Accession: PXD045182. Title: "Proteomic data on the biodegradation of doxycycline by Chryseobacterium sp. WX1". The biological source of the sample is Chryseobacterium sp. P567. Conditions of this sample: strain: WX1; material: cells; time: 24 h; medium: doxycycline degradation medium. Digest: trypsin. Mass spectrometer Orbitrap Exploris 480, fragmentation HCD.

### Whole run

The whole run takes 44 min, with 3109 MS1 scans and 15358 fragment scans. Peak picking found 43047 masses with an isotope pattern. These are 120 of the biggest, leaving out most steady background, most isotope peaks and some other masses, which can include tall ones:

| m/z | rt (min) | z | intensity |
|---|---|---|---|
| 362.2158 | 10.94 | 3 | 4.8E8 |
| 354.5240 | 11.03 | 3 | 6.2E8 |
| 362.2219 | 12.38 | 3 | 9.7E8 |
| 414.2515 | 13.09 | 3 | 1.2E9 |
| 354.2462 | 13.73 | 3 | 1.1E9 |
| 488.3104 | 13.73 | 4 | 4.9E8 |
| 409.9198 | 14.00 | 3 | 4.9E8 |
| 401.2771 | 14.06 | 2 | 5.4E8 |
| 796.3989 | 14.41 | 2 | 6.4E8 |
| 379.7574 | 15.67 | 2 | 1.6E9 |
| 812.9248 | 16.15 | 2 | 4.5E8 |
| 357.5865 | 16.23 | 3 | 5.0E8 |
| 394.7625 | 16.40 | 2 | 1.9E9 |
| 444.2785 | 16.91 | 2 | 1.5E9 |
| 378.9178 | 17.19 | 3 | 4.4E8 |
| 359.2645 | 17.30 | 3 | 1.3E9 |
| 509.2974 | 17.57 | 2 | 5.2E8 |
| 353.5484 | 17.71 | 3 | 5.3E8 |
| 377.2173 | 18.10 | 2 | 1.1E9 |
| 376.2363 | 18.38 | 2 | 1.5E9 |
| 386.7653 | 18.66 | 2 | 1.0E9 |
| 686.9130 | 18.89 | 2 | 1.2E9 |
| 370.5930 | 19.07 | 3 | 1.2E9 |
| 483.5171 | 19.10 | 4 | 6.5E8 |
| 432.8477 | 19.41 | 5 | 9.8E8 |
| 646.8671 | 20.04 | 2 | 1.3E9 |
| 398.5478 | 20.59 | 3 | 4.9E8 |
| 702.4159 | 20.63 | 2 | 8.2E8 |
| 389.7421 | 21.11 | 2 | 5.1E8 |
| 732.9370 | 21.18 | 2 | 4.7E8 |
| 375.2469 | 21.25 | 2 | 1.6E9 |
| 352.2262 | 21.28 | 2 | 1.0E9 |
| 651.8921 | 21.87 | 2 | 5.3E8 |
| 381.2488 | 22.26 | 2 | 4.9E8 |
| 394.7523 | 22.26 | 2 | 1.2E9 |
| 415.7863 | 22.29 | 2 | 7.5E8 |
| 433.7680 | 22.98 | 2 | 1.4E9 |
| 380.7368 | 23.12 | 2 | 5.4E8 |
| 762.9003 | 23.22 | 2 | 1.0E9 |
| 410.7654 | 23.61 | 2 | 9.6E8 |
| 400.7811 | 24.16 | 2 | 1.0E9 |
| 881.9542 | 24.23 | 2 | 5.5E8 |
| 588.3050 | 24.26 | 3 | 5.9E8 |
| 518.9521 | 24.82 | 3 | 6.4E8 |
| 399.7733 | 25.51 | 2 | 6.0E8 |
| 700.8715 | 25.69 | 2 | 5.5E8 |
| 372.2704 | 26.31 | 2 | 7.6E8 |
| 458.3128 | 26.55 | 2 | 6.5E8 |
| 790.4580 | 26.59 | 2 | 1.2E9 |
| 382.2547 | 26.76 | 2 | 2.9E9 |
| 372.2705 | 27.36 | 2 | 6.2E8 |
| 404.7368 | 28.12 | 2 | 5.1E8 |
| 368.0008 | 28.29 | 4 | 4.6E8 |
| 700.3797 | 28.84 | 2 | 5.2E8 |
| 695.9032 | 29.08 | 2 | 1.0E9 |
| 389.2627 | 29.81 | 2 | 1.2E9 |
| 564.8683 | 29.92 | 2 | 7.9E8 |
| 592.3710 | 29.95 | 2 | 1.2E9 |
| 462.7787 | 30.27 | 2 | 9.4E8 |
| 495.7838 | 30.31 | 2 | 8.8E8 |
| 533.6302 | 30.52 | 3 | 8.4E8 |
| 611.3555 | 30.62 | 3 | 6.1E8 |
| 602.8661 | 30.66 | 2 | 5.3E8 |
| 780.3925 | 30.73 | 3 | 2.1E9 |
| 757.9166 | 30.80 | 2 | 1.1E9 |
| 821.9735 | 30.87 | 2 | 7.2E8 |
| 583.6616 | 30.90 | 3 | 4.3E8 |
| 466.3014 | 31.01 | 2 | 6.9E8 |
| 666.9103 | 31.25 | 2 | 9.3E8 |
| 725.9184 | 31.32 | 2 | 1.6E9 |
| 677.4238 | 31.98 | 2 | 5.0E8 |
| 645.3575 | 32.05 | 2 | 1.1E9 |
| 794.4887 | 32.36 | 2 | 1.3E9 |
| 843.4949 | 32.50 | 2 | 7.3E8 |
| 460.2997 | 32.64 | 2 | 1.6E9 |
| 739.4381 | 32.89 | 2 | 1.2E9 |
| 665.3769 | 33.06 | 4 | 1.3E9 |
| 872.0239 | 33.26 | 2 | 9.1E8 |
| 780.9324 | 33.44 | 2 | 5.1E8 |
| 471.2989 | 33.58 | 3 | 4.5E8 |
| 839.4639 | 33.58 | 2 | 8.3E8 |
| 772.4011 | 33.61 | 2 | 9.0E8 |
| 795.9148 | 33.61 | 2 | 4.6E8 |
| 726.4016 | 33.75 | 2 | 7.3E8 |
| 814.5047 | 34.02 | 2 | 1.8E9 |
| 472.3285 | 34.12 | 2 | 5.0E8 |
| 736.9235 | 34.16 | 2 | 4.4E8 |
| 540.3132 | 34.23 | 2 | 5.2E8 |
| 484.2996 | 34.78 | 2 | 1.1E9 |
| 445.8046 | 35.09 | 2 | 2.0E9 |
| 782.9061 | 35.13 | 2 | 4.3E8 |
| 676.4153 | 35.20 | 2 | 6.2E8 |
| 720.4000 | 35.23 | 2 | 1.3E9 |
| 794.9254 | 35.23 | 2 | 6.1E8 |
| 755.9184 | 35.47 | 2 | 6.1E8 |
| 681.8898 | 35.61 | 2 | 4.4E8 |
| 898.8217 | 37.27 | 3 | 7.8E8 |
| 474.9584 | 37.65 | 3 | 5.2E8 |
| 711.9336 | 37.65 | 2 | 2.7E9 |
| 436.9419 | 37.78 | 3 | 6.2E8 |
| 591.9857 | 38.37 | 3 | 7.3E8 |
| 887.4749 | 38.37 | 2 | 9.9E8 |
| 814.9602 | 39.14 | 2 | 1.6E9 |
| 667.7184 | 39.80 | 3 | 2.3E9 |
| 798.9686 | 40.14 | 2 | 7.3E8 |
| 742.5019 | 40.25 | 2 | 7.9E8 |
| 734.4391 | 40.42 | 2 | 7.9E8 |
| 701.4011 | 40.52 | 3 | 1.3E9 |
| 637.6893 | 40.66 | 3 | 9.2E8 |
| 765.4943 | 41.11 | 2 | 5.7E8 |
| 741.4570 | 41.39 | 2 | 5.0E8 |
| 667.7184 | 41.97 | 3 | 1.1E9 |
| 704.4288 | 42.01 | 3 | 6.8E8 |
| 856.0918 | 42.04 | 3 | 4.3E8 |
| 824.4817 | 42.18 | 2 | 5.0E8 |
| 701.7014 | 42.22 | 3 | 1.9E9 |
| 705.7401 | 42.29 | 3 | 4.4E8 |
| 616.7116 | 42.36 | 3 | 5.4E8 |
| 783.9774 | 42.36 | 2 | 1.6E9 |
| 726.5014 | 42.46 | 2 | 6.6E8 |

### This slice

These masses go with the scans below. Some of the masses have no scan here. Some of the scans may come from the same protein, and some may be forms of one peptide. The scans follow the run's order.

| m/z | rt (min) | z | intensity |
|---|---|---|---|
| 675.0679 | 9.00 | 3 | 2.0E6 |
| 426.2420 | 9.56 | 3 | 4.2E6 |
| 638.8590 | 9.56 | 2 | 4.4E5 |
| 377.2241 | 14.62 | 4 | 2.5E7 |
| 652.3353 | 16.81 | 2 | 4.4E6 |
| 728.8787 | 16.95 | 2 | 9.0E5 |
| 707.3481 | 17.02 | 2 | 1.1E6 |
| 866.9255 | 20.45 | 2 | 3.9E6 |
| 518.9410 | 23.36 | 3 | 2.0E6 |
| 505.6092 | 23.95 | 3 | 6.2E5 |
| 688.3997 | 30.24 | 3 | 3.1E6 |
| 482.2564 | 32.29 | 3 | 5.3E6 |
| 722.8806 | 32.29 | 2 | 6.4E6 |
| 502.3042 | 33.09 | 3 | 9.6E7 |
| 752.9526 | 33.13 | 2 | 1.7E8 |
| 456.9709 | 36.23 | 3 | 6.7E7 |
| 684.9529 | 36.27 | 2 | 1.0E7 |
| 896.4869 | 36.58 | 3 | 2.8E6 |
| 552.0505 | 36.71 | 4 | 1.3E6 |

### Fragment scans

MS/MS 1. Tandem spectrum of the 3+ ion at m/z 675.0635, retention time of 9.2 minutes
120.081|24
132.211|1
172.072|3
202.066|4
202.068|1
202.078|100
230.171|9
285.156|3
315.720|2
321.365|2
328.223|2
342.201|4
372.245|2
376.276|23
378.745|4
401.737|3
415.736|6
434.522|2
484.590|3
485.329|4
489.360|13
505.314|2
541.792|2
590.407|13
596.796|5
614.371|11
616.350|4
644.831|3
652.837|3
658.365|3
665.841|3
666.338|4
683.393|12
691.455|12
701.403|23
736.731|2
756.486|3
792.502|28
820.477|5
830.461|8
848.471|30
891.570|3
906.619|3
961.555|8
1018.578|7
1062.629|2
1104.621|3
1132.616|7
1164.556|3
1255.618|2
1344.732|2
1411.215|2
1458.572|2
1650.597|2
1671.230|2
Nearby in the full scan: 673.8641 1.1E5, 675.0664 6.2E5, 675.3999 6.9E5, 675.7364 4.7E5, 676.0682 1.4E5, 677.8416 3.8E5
Possible peptides: {"[TMT6plex]-AALESFIGNVTTTLK[TMT6plex]": 0.99}
From: HU family DNA-binding protein (EG352_10755, A0A1Z3W477, Chryseobacterium indologenes)
Assigned peaks: y1 376.276, y2 489.360, y3 590.407, y4 691.455, y5 792.502, y6 891.570, y8 1062.629, b2 372.245, b3 485.329, b4 614.371, b5 701.403, b6 848.471, b7 961.555, b8 1018.578, b9 1132.616, b5-H2O 683.393, b6-H2O 830.461, a6 820.477, a9 1104.621, internal-GN 172.072, internal-IGN 285.156, immonium F 120.081, cleaved tag 230.171

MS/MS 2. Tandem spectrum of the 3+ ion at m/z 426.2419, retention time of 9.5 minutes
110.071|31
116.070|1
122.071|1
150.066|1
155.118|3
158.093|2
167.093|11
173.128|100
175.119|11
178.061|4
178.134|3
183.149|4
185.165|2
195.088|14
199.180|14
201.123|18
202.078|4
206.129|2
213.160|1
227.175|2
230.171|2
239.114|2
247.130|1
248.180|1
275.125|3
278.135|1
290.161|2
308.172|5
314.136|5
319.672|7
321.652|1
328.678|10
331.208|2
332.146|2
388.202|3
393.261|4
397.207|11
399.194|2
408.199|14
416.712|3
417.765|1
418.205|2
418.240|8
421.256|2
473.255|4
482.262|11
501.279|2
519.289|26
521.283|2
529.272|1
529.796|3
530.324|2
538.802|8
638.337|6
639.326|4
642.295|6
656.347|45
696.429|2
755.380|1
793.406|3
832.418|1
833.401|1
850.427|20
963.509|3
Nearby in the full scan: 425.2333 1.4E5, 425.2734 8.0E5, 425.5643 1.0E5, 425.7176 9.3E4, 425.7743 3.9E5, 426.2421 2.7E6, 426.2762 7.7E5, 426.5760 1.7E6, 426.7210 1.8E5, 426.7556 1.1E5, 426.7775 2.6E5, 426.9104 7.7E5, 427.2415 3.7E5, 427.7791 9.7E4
Possible peptides: {"TVLIGHHTSGVR": 0.99}
From: 3-methyl-2-oxobutanoate dehydrogenase (2-methylpropanoyl-transferring) (AOB46_04665, A0A0N0ZVR5, Chryseobacterium indologenes)
Assigned peaks: y1 175.119, y3 331.208, y4 418.240, y5 519.289, y6 656.347, y6++ 328.678, y7 793.406, y7++ 397.207, y8 850.427, y9 963.509, y9++ 482.262, y10++ 538.802, b2 201.123, y1-NH3 158.093, y5-H2O 501.279, y6-H2O 638.337, y6-NH3 639.326, y6-H2O++ 319.672, y7-H2O++ 388.202, y8-H2O 832.418, y8-NH3 833.401, y8-H2O++ 416.712, y9-H2O++ 473.255, y10-H2O++ 529.796, a2 173.128, internal-GH-CO 167.093, internal-VL-CO 185.165, internal-GH 195.088, internal-LI-CO 199.180, internal-VL 213.160, internal-LI 227.175, internal-HT 239.114, internal-HH-CO 247.130, internal-HH 275.125, internal-IGH 308.172, internal-GHH 332.146, internal-LIGH 421.256, immonium H 110.071

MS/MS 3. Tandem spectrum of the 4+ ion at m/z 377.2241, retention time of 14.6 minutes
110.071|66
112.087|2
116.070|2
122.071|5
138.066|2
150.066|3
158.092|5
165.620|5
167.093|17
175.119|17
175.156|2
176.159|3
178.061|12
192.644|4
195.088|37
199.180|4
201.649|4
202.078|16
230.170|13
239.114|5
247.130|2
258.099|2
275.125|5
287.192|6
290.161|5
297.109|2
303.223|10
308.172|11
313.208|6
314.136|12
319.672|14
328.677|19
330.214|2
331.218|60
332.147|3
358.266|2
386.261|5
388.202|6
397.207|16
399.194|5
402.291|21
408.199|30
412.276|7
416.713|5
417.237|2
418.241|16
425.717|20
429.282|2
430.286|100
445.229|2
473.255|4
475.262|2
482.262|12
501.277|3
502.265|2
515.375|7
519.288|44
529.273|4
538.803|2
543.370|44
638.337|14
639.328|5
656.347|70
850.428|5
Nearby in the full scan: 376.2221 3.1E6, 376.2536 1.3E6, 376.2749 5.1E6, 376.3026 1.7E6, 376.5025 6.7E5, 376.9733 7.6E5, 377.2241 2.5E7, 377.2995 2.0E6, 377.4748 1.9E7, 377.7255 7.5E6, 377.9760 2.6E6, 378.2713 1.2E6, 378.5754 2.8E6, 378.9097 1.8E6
Relative to scan 2, the neutral mass is about 229.16 Da heavier. Shared peaks include that scan's y4, y5, y6, y6++, y7++, y8, y9++ and y10++. Moved by the same mass: scan 2's b2 to 430.286.
Possible peptides: {"[TMT6plex]-TVLIGHHTSGVR": 0.99}
From: 3-methyl-2-oxobutanoate dehydrogenase (2-methylpropanoyl-transferring) (AOB46_04665, A0A0N0ZVR5, Chryseobacterium indologenes)
Assigned peaks: y1 175.119, y4 418.241, y5 519.288, y6 656.347, y6++ 328.677, y7++ 397.207, y8 850.428, y8++ 425.717, y9++ 482.262, y10++ 538.803, b1 331.218, b2 430.286, b3 543.370, y1-NH3 158.092, y5-H2O 501.277, y5-NH3 502.265, y6-H2O 638.337, y6-H2O++ 319.672, y7-H2O++ 388.202, y8-H2O++ 416.713, y9-H2O++ 473.255, b2-H2O 412.276, a1 303.223, a2 402.291, a3 515.375, internal-GH-CO 167.093, internal-GH 195.088, internal-HT 239.114, internal-HH-CO 247.130, internal-HH 275.125, internal-IGH 308.172, internal-GHH 332.147, internal-IGHH 445.229, immonium H 110.071, immonium R-NH3 112.087, cleaved tag 230.170

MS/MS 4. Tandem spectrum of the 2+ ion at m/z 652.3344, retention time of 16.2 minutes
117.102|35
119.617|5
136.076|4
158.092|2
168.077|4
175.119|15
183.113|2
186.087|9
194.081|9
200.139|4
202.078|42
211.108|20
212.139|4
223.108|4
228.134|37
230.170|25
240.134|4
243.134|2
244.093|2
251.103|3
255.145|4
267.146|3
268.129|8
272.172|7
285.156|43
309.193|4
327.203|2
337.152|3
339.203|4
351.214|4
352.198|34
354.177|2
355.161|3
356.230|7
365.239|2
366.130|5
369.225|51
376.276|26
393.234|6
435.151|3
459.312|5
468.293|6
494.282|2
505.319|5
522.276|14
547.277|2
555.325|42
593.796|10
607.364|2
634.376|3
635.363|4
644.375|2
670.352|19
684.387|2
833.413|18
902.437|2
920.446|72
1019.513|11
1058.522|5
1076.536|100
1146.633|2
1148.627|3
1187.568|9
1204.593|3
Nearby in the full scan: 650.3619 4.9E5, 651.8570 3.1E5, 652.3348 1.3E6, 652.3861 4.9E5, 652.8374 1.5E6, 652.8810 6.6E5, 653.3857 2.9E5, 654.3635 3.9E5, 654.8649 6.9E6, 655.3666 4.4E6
Possible peptides: {"VQGVSYDSVPPR": 0.99}
From: a variant or close relative of Electron transfer flavoprotein subunit beta (EG352_04245, A0A1Z3W0R9, Chryseobacterium indologenes)
Assigned peaks: y1 175.119, y2 272.172, y3 369.225, y4 468.293, y5 555.325, y6 670.352, y7 833.413, y8 920.446, y9 1019.513, y10 1076.536, y11 1204.593, b2 228.134, b3 285.156, y1-NH3 158.092, y2-NH3 255.145, y3-H2O 351.214, y3-NH3 352.198, y8-H2O 902.437, y10-H2O 1058.522, y11-NH3 1187.568, y11-H2O++ 593.796, b2-NH3 211.108, b3-H2O 267.146, b3-NH3 268.129, a2 200.139, internal-QG 186.087, internal-SY-CO 223.108, internal-SY 251.103, internal-SYD 366.130, immonium Y 136.076

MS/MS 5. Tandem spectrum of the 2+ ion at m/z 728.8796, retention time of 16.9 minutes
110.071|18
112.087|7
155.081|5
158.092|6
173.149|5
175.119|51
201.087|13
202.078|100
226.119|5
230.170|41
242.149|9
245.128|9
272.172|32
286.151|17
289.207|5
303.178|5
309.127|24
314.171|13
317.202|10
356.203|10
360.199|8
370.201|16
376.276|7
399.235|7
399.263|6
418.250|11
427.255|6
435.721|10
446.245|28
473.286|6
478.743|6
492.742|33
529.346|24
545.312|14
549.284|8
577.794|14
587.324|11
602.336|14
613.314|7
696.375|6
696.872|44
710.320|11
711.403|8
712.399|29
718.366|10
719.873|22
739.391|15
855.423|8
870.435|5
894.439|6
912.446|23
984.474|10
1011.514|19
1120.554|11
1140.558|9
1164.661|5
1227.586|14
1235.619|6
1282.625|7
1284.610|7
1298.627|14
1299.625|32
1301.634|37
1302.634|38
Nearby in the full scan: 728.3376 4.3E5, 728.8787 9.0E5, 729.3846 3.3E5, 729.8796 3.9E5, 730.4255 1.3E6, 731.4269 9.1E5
Possible peptides: {"[TMT6plex]-SEVGHMNLGAGR": 0.99}
From: 2,3-bisphosphoglycerate-independent phosphoglycerate mutase (gpmI, A0A411DTC7, Chryseobacterium indologenes)
Assigned peaks: y1 175.119, y3 303.178, y4 360.199, y5 473.286, y6 587.324, y7 718.366, y8 855.423, y9 912.446, y10 1011.514, y11 1140.558, b1 317.202, b2 446.245, b3 545.312, b4 602.336, b5 739.391, b6 870.435, b6++ 435.721, b7 984.474, b7++ 492.742, b8++ 549.284, b9++ 577.794, b10++ 613.314, y1-NH3 158.092, y3-NH3 286.151, a1 289.207, a2 418.250, a5 711.403, parent-H2O++ 719.873, internal-LGA 242.149, immonium H 110.071, immonium R-NH3 112.087, cleaved tag 230.170

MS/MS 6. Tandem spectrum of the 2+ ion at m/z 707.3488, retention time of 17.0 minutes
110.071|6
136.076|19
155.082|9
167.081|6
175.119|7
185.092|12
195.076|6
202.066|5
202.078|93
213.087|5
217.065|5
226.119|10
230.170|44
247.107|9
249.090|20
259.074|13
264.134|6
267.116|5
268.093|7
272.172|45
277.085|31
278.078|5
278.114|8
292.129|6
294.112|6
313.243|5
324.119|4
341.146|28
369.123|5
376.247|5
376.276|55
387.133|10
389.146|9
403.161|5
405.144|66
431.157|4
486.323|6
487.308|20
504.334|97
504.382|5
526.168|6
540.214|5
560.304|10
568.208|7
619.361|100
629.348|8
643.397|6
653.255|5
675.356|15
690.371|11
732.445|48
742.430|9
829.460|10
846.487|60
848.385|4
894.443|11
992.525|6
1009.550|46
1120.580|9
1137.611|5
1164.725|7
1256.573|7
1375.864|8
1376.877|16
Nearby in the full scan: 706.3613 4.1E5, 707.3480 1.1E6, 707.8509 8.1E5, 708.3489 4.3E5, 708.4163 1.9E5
Possible peptides: {"M[Oxidation]EQYNIDQK[TMT6plex]": 0.99}
From: Glutamate dehydrogenase (EU348_18330, A0A411DRP5, Chryseobacterium indologenes)
Assigned peaks: y1 376.276, y2 504.334, y3 619.361, y4 732.445, y5 846.487, y6 1009.550, y7 1137.611, b2 277.085, b3 405.144, b4 568.208, y2-H2O 486.323, y2-NH3 487.308, y5-NH3 829.460, y6-NH3 992.525, y7-NH3 1120.580, y7-H2O++ 560.304, b2-CH4SO 213.087, b2-H2O 259.074, b3-CH4SO 341.146, b3-H2O 387.133, a2 249.090, a4 540.214, internal-QY-CO 264.134, internal-YN 278.114, internal-QY 292.129, immonium Y 136.076, cleaved tag 230.170

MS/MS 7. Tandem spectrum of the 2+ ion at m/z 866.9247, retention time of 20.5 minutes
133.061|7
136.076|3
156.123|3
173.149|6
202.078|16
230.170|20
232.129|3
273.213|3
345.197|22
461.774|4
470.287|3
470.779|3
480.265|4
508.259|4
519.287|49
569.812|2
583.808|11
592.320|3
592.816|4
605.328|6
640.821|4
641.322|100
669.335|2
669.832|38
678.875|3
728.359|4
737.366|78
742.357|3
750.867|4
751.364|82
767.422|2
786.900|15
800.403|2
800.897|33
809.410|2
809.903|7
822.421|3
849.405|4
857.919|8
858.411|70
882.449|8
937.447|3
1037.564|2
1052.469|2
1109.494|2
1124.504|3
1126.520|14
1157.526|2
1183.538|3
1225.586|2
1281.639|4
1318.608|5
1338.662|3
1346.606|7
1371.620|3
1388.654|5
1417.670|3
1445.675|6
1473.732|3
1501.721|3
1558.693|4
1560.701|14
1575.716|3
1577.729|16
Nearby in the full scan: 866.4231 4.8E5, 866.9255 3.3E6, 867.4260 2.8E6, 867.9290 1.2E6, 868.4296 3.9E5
Possible peptides: {"[TMT6plex]-DYGK[TMT6plex]DEDGYVN": 0.99}
From: Glutamate dehydrogenase (EU348_18330, A0A411DRP5, Chryseobacterium indologenes)
Assigned peaks: y1 133.061, y2 232.129, y9 1225.586, y10 1388.654, b1 345.197, b2 508.259, b5 1037.564, b5++ 519.287, b6++ 583.808, b7 1281.639, b7++ 641.322, b8 1338.662, b8++ 669.832, b9 1501.721, b9++ 751.364, b10++ 800.897, y10-NH3 1371.620, b9-H2O++ 742.357, a2 480.265, a9 1473.732, parent-H2O++ 857.919, parent-NH3++ 858.411, immonium Y 136.076, cleaved tag 230.170

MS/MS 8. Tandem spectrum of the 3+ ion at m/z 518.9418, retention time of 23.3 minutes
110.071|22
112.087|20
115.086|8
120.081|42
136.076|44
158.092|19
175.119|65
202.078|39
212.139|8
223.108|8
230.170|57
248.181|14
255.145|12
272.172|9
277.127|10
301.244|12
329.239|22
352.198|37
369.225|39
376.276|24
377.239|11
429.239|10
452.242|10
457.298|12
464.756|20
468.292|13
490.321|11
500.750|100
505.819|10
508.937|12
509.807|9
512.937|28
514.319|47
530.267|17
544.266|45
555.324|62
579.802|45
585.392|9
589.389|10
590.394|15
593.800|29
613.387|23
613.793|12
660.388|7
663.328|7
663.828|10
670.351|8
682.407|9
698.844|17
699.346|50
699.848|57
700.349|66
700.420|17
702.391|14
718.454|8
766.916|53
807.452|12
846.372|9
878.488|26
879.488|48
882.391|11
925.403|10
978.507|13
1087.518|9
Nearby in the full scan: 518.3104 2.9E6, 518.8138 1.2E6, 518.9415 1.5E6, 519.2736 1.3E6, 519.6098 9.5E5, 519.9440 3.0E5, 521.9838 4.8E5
Compared with scan 4, the neutral mass is about 251.15 Da heavier. Shared peaks include scan 4's y1, y2, y3, y4 and y5.
Possible peptides: {"[TMT6plex]-VQGVSYDSVPPR with a sodium ion in place of a proton (+21.982 Da); the site is not settled": 0.90}
From: a variant or close relative of Electron transfer flavoprotein subunit beta (EG352_04245, A0A1Z3W0R9, Chryseobacterium indologenes)
Assigned peaks: y1 175.119, y2 272.172, y3 369.225, y4 468.292, y5 555.324, y11++ 613.793, b1 329.239, b2 457.298, b3 514.319, b4 613.387, b5 700.420, b8 1087.518, y1-NH3 158.092, y2-NH3 255.145, y3-NH3 352.198, y8-NH3 925.403, b5-H2O 682.407, a1 301.244, a4 585.392, parent-H2O+++ 512.937, immonium R-NH3 112.087, immonium Y 136.076, cleaved tag 230.170

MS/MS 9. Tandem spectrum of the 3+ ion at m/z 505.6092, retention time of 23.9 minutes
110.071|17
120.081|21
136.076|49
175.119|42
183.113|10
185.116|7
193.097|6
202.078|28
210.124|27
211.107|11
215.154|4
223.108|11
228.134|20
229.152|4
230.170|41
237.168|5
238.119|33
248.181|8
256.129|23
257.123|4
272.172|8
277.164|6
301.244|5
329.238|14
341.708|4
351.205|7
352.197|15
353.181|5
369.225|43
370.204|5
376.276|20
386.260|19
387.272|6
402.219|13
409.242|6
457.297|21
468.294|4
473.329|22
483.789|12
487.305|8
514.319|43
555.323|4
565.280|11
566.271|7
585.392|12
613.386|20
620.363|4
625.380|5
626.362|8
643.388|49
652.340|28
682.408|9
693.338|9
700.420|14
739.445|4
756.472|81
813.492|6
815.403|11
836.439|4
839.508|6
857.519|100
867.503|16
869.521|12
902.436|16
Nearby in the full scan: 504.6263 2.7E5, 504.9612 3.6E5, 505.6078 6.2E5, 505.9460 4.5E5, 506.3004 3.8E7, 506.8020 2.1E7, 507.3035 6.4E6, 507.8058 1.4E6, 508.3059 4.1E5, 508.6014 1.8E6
Compared with scan 4, the neutral mass is about 211.15 Da heavier. Recurring here: that scan's y1, y2, y3, y4 and y5.
Possible peptides: {"[TMT6plex]-VQGVSYD[Dehydrated]SVPPR": 0.85, "[TMT6plex]-VQGVSYDS[Dehydrated]VPPR": 0.05}
The peaks do not settle the modification site.
From: a variant or close relative of Electron transfer flavoprotein subunit beta (EG352_04245, A0A1Z3W0R9, Chryseobacterium indologenes)
Assigned peaks for the leading candidate: y1 175.119, y2 272.172, y3 369.225, y3++ 185.116, y4 468.294, y5 555.323, y6 652.340, y7 815.403, y8 902.436, b1 329.238, b2 457.297, b3 514.319, b4 613.386, b5 700.420, y3-NH3 352.197, b5-H2O 682.408, a1 301.244, a4 585.392, immonium Y 136.076, cleaved tag 230.170

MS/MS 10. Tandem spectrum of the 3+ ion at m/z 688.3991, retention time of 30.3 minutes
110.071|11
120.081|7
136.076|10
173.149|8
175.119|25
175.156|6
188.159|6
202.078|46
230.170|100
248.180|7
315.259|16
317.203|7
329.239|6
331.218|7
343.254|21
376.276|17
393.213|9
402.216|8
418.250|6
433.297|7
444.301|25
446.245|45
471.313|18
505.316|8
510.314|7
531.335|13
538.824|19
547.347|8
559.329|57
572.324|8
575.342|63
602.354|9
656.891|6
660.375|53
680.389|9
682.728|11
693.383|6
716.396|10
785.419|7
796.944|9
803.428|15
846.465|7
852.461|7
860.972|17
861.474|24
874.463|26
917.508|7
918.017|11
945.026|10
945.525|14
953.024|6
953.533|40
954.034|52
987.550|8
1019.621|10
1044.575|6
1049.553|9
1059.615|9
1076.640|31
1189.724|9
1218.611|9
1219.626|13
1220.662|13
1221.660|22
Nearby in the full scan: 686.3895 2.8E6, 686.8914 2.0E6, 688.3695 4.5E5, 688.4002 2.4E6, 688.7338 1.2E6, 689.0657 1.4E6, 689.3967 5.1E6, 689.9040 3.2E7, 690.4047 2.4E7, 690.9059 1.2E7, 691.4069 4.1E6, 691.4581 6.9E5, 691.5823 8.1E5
Possible peptides: {"[TMT6plex]-IQMNSAIGPYK[TMT6plex]GGIR": 0.99}
From: Glutamate dehydrogenase (EU348_18330, A0A411DRP5, Chryseobacterium indologenes)
Assigned peaks: y1 175.119, y7 1019.621, y7++ 510.314, y8 1076.640, y8++ 538.824, y9 1189.724, y13++ 796.944, y14++ 860.972, b1 343.254, b2 471.313, b3 602.354, b4 716.396, b5 803.428, b6 874.463, b7 987.550, b8 1044.575, y8-NH3 1059.615, y14-NH3++ 852.461, b5-H2O 785.419, a1 315.259, a6 846.465, parent-NH3+++ 682.728, immonium Y 136.076, cleaved tag 230.170, y14++ 13C 861.474

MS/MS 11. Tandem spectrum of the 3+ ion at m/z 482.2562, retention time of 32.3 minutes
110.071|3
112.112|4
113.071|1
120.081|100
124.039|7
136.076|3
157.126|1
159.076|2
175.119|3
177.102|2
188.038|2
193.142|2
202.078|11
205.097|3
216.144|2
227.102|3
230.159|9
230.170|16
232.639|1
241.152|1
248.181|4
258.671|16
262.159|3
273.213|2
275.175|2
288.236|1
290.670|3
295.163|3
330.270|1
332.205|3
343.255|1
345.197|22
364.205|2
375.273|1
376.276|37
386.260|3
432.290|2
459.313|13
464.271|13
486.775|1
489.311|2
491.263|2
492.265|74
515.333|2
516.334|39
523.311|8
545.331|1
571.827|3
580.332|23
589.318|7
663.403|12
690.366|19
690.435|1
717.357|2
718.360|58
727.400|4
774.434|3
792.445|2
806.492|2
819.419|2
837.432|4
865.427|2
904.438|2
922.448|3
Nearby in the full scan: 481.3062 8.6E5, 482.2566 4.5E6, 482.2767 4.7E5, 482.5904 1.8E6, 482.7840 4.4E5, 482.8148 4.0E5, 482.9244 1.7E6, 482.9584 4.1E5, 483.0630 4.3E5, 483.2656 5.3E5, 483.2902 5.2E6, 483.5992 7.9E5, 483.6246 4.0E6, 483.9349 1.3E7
Possible peptides: {"[TMT6plex]-DFPEFGM[Oxidation]K[TMT6plex]": 0.99}
From: 2,3-bisphosphoglycerate-independent phosphoglycerate mutase (gpmI, A0A411DTC7, Chryseobacterium indologenes)
Assigned peaks: y1 376.276, y2 523.311, y2++ 262.159, y3 580.332, y3++ 290.670, y4 727.400, y4++ 364.205, b1 345.197, b2 492.265, b3 589.318, b4 718.360, b5 865.427, b6 922.448, y2-CH4SO 459.313, y2-CH4SO++ 230.159, y3-CH4SO 516.334, y3-CH4SO++ 258.671, y4-CH4SO 663.403, y4-CH4SO++ 332.205, y5-CH4SO 792.445, b6-H2O 904.438, a2 464.271, a4 690.366, a5 837.432, internal-FG-CO 177.102, internal-FG 205.097, internal-PE 227.102, immonium F 120.081, cleaved tag 230.170

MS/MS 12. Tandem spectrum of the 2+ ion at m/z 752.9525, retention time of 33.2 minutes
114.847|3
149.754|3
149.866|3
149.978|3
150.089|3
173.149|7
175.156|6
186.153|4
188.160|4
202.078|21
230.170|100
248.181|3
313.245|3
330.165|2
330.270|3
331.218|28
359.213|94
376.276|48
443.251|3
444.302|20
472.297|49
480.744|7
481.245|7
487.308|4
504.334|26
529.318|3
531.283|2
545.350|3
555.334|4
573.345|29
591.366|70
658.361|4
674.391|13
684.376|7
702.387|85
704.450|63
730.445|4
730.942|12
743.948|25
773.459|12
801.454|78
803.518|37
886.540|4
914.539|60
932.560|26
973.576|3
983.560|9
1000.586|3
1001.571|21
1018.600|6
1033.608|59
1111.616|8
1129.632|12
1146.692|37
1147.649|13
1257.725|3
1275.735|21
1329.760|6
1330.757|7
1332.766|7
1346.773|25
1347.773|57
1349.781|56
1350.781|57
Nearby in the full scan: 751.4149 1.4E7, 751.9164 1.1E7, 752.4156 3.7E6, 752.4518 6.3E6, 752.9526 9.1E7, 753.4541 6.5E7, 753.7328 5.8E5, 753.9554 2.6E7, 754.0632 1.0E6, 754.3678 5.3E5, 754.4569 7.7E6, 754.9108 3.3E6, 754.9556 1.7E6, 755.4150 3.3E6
Possible peptides: {"[TMT6plex]-EITEVLSQK[TMT6plex]": 0.99}
From: 2,3-bisphosphoglycerate-independent phosphoglycerate mutase (gpmI, A0A411DTC7, Chryseobacterium indologenes)
Assigned peaks: y1 376.276, y2 504.334, y3 591.366, y4 704.450, y5 803.518, y6 932.560, y7 1033.608, y8 1146.692, b1 359.213, b2 472.297, b3 573.345, b4 702.387, b5 801.454, b6 914.539, b7 1001.571, b8 1129.632, y2-NH3 487.308, b3-H2O 555.334, b4-H2O 684.376, b7-H2O 983.560, b8-H2O 1111.616, a1 331.218, a2 444.302, a3 545.350, a4 674.391, a5 773.459, a6 886.540, a7 973.576, parent-H2O++ 743.948, internal-TEV 330.165, internal-ITEV 443.251, cleaved tag 230.170

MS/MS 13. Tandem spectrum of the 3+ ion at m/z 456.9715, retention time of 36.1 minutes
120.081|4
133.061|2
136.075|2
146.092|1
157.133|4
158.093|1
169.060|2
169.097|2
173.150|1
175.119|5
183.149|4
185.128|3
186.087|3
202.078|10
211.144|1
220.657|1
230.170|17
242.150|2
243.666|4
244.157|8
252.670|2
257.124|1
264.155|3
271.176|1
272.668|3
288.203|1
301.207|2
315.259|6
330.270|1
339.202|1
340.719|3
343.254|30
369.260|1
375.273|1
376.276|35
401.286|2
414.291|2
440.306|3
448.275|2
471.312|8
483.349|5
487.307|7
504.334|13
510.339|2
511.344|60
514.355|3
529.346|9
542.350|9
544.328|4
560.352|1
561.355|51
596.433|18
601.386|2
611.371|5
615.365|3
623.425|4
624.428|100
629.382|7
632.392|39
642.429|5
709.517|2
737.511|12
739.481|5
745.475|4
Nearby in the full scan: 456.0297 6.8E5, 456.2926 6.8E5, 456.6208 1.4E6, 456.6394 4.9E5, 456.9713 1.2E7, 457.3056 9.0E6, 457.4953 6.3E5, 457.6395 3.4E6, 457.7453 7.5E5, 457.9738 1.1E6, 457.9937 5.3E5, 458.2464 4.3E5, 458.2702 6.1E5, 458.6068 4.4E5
Possible peptides: {"[TMT6plex]-LPAIIAGQK[TMT6plex]": 0.99}
From: Electron transfer flavoprotein subunit beta (EG352_04245, A0A1Z3W0R9, Chryseobacterium indologenes)
Assigned peaks: y1 376.276, y2 504.334, y2++ 252.670, y3 561.355, y4 632.392, y5 745.475, b1 343.254, b2 440.306, b3 511.344, b4 624.428, b5 737.511, y2-NH3 487.307, y2-NH3++ 244.157, y3-NH3 544.328, y3-NH3++ 272.668, y4-NH3 615.365, a1 315.259, a3 483.349, a4 596.433, a5 709.517, internal-AI-CO 157.133, internal-GQ-CO 158.093, internal-PA 169.097, internal-AI 185.128, internal-GQ 186.087, internal-IAG 242.150, internal-AGQ 257.124, cleaved tag 230.170

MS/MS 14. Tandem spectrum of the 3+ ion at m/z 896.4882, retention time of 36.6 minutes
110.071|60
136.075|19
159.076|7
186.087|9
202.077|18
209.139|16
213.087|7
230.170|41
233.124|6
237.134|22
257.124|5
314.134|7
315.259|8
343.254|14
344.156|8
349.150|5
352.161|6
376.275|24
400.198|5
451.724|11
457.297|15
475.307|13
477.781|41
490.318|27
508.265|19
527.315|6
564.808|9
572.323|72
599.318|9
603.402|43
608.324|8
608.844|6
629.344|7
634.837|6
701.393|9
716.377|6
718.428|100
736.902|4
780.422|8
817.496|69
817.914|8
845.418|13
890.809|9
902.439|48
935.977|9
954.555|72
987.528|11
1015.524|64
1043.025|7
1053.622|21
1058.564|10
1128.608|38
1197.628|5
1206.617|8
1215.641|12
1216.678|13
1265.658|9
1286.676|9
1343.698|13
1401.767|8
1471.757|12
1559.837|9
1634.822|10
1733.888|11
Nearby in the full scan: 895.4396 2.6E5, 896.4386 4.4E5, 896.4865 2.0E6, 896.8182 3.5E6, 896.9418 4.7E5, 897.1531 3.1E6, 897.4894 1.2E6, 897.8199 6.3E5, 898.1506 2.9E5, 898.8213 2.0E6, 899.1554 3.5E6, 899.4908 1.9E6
Possible peptides: {"[TMT6plex]-INN[Deamidated]GSEGIISAGQYVHVDLNK[TMT6plex]": 0.99}
From: Uncharacterized protein (EU348_09130, A0A411DLX2, Chryseobacterium indologenes)
Assigned peaks: y1 376.275, y2 490.318, y3 603.402, y4 718.428, y5 817.496, y6 954.555, y6++ 477.781, y7 1053.622, y7++ 527.315, y8 1216.678, y8++ 608.844, y10 1401.767, y10++ 701.393, y11++ 736.902, y12 1559.837, y12++ 780.422, y18++ 1058.564, b1 343.254, b2 457.297, b3 572.323, b4 629.344, b5 716.377, b6 845.418, b7 902.439, b8 1015.524, b9 1128.608, b10 1215.641, b11 1286.676, b12 1343.698, b13 1471.757, b14 1634.822, b15 1733.888, b16++ 935.977, b18++ 1043.025, b10-H2O 1197.628, a1 315.259, a8 987.528, parent-NH3+++ 890.809, internal-SA 159.076, internal-GQ 186.087, internal-VH-CO 209.139, internal-VH 237.134, internal-AGQ 257.124, internal-SAGQ 344.156, internal-GQY 349.150, internal-HVD 352.161, internal-YVH 400.198, immonium H 110.071, immonium Y 136.075, cleaved tag 230.170

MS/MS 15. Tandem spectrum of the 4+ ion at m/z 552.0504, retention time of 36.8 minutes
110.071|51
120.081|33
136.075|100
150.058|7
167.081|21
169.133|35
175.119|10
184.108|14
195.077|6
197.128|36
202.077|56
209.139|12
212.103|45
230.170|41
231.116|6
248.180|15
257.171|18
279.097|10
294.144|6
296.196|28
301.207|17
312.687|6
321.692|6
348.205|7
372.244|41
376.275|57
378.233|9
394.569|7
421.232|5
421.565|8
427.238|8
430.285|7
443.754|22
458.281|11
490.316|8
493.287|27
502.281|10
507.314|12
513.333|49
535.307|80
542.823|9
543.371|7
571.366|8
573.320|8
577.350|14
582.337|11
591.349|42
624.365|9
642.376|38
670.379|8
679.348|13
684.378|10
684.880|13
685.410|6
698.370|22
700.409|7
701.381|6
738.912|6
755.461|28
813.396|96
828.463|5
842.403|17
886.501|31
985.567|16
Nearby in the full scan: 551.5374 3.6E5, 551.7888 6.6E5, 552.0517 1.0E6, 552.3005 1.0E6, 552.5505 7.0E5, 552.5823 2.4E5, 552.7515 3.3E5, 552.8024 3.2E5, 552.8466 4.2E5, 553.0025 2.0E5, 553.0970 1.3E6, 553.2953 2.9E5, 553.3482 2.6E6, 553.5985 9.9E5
Possible peptides: {"[TMT6plex]-AAYYDPNPVVMLEHK[TMT6plex]": 0.99}
From: 3-methyl-2-oxobutanoate dehydrogenase (2-methylpropanoyl-transferring) (AOB46_04665, A0A0N0ZVR5, Chryseobacterium indologenes)
Assigned peaks: y1 376.275, y2 513.333, y2++ 257.171, y3 642.376, y3++ 321.692, y4 755.461, y4++ 378.233, y5 886.501, y5++ 443.754, y6 985.567, y6++ 493.287, y7++ 542.823, y8++ 591.349, y8+++ 394.569, b1 301.207, b2 372.244, b3 535.307, b4 698.370, b5 813.396, y3-H2O 624.365, y3-H2O++ 312.687, a3 507.314, a4 670.379, internal-PV-CO 169.133, internal-PN-CO 184.108, internal-PV 197.128, internal-PN 212.103, internal-VM 231.116, internal-YD 279.097, internal-PVV 296.196, internal-PVVM 427.238, immonium H 110.071, immonium Y 136.075, cleaved tag 230.170

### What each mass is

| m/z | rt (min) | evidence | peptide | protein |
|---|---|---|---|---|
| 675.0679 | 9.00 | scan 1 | [TMT6plex]-AALESFIGNVTTTLK[TMT6plex] | HU family DNA-binding protein (A0A1Z3W477) |
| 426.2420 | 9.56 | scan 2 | TVLIGHHTSGVR | 3-methyl-2-oxobutanoate dehydrogenase (2-methylpropanoyl-transferring) (A0A0N0ZVR5) |
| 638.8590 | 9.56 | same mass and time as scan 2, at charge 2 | TVLIGHHTSGVR | 3-methyl-2-oxobutanoate dehydrogenase (2-methylpropanoyl-transferring) (A0A0N0ZVR5) |
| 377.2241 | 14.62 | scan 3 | [TMT6plex]-TVLIGHHTSGVR | 3-methyl-2-oxobutanoate dehydrogenase (2-methylpropanoyl-transferring) (A0A0N0ZVR5) |
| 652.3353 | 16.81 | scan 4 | VQGVSYDSVPPR | a variant or close relative of Electron transfer flavoprotein subunit beta (A0A1Z3W0R9) |
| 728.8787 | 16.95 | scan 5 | [TMT6plex]-SEVGHMNLGAGR | gpmI |
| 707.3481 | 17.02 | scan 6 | M[Oxidation]EQYNIDQK[TMT6plex] | Glutamate dehydrogenase (A0A411DRP5) |
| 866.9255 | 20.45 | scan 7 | [TMT6plex]-DYGK[TMT6plex]DEDGYVN | Glutamate dehydrogenase (A0A411DRP5) |
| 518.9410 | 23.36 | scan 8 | [TMT6plex]-VQGVSYDSVPPR, carrying a sodium ion in place of a proton (+21.982 Da) at an undetermined site | a variant or close relative of Electron transfer flavoprotein subunit beta (A0A1Z3W0R9) |
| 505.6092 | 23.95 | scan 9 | [TMT6plex]-VQGVSYD[Dehydrated]SVPPR (site uncertain) | a variant or close relative of Electron transfer flavoprotein subunit beta (A0A1Z3W0R9) |
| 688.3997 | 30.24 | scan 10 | [TMT6plex]-IQMNSAIGPYK[TMT6plex]GGIR | Glutamate dehydrogenase (A0A411DRP5) |
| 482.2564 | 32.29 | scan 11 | [TMT6plex]-DFPEFGM[Oxidation]K[TMT6plex] | gpmI |
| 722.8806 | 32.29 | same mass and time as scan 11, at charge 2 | [TMT6plex]-DFPEFGM[Oxidation]K[TMT6plex] | gpmI |
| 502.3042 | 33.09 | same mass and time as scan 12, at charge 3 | [TMT6plex]-EITEVLSQK[TMT6plex] | gpmI |
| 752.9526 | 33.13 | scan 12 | [TMT6plex]-EITEVLSQK[TMT6plex] | gpmI |
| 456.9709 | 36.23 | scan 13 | [TMT6plex]-LPAIIAGQK[TMT6plex] | Electron transfer flavoprotein subunit beta (A0A1Z3W0R9) |
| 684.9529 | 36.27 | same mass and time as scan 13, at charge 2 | [TMT6plex]-LPAIIAGQK[TMT6plex] | Electron transfer flavoprotein subunit beta (A0A1Z3W0R9) |
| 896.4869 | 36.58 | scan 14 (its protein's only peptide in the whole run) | [TMT6plex]-INN[Deamidated]GSEGIISAGQYVHVDLNK[TMT6plex] | Uncharacterized protein (A0A411DLX2) (rests on one peptide) |
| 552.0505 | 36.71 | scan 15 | [TMT6plex]-AAYYDPNPVVMLEHK[TMT6plex] | 3-methyl-2-oxobutanoate dehydrogenase (2-methylpropanoyl-transferring) (A0A0N0ZVR5) |

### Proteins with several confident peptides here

- Scans 2, 3 and 15: 2 peptides of 3-methyl-2-oxobutanoate dehydrogenase (2-methylpropanoyl-transferring) (AOB46_04665, A0A0N0ZVR5, Chryseobacterium indologenes). These scans cover residues 253-264 and 511-525 of its 690 residues.
- Scans 4, 8, 9 and 13: 2 peptides of Electron transfer flavoprotein subunit beta (EG352_04245, A0A1Z3W0R9, Chryseobacterium indologenes) or of its close relatives.
- Scans 5, 11 and 12: 3 peptides of 2,3-bisphosphoglycerate-independent phosphoglycerate mutase (gpmI, A0A411DTC7, Chryseobacterium indologenes). These scans cover residues 61-72 and 270-286 of its 513 residues.
- Scans 6, 7 and 10: 3 peptides of Glutamate dehydrogenase (EU348_18330, A0A411DRP5, Chryseobacterium indologenes). These scans cover residues 1-9, 85-99 and 419-429 of its 452 residues.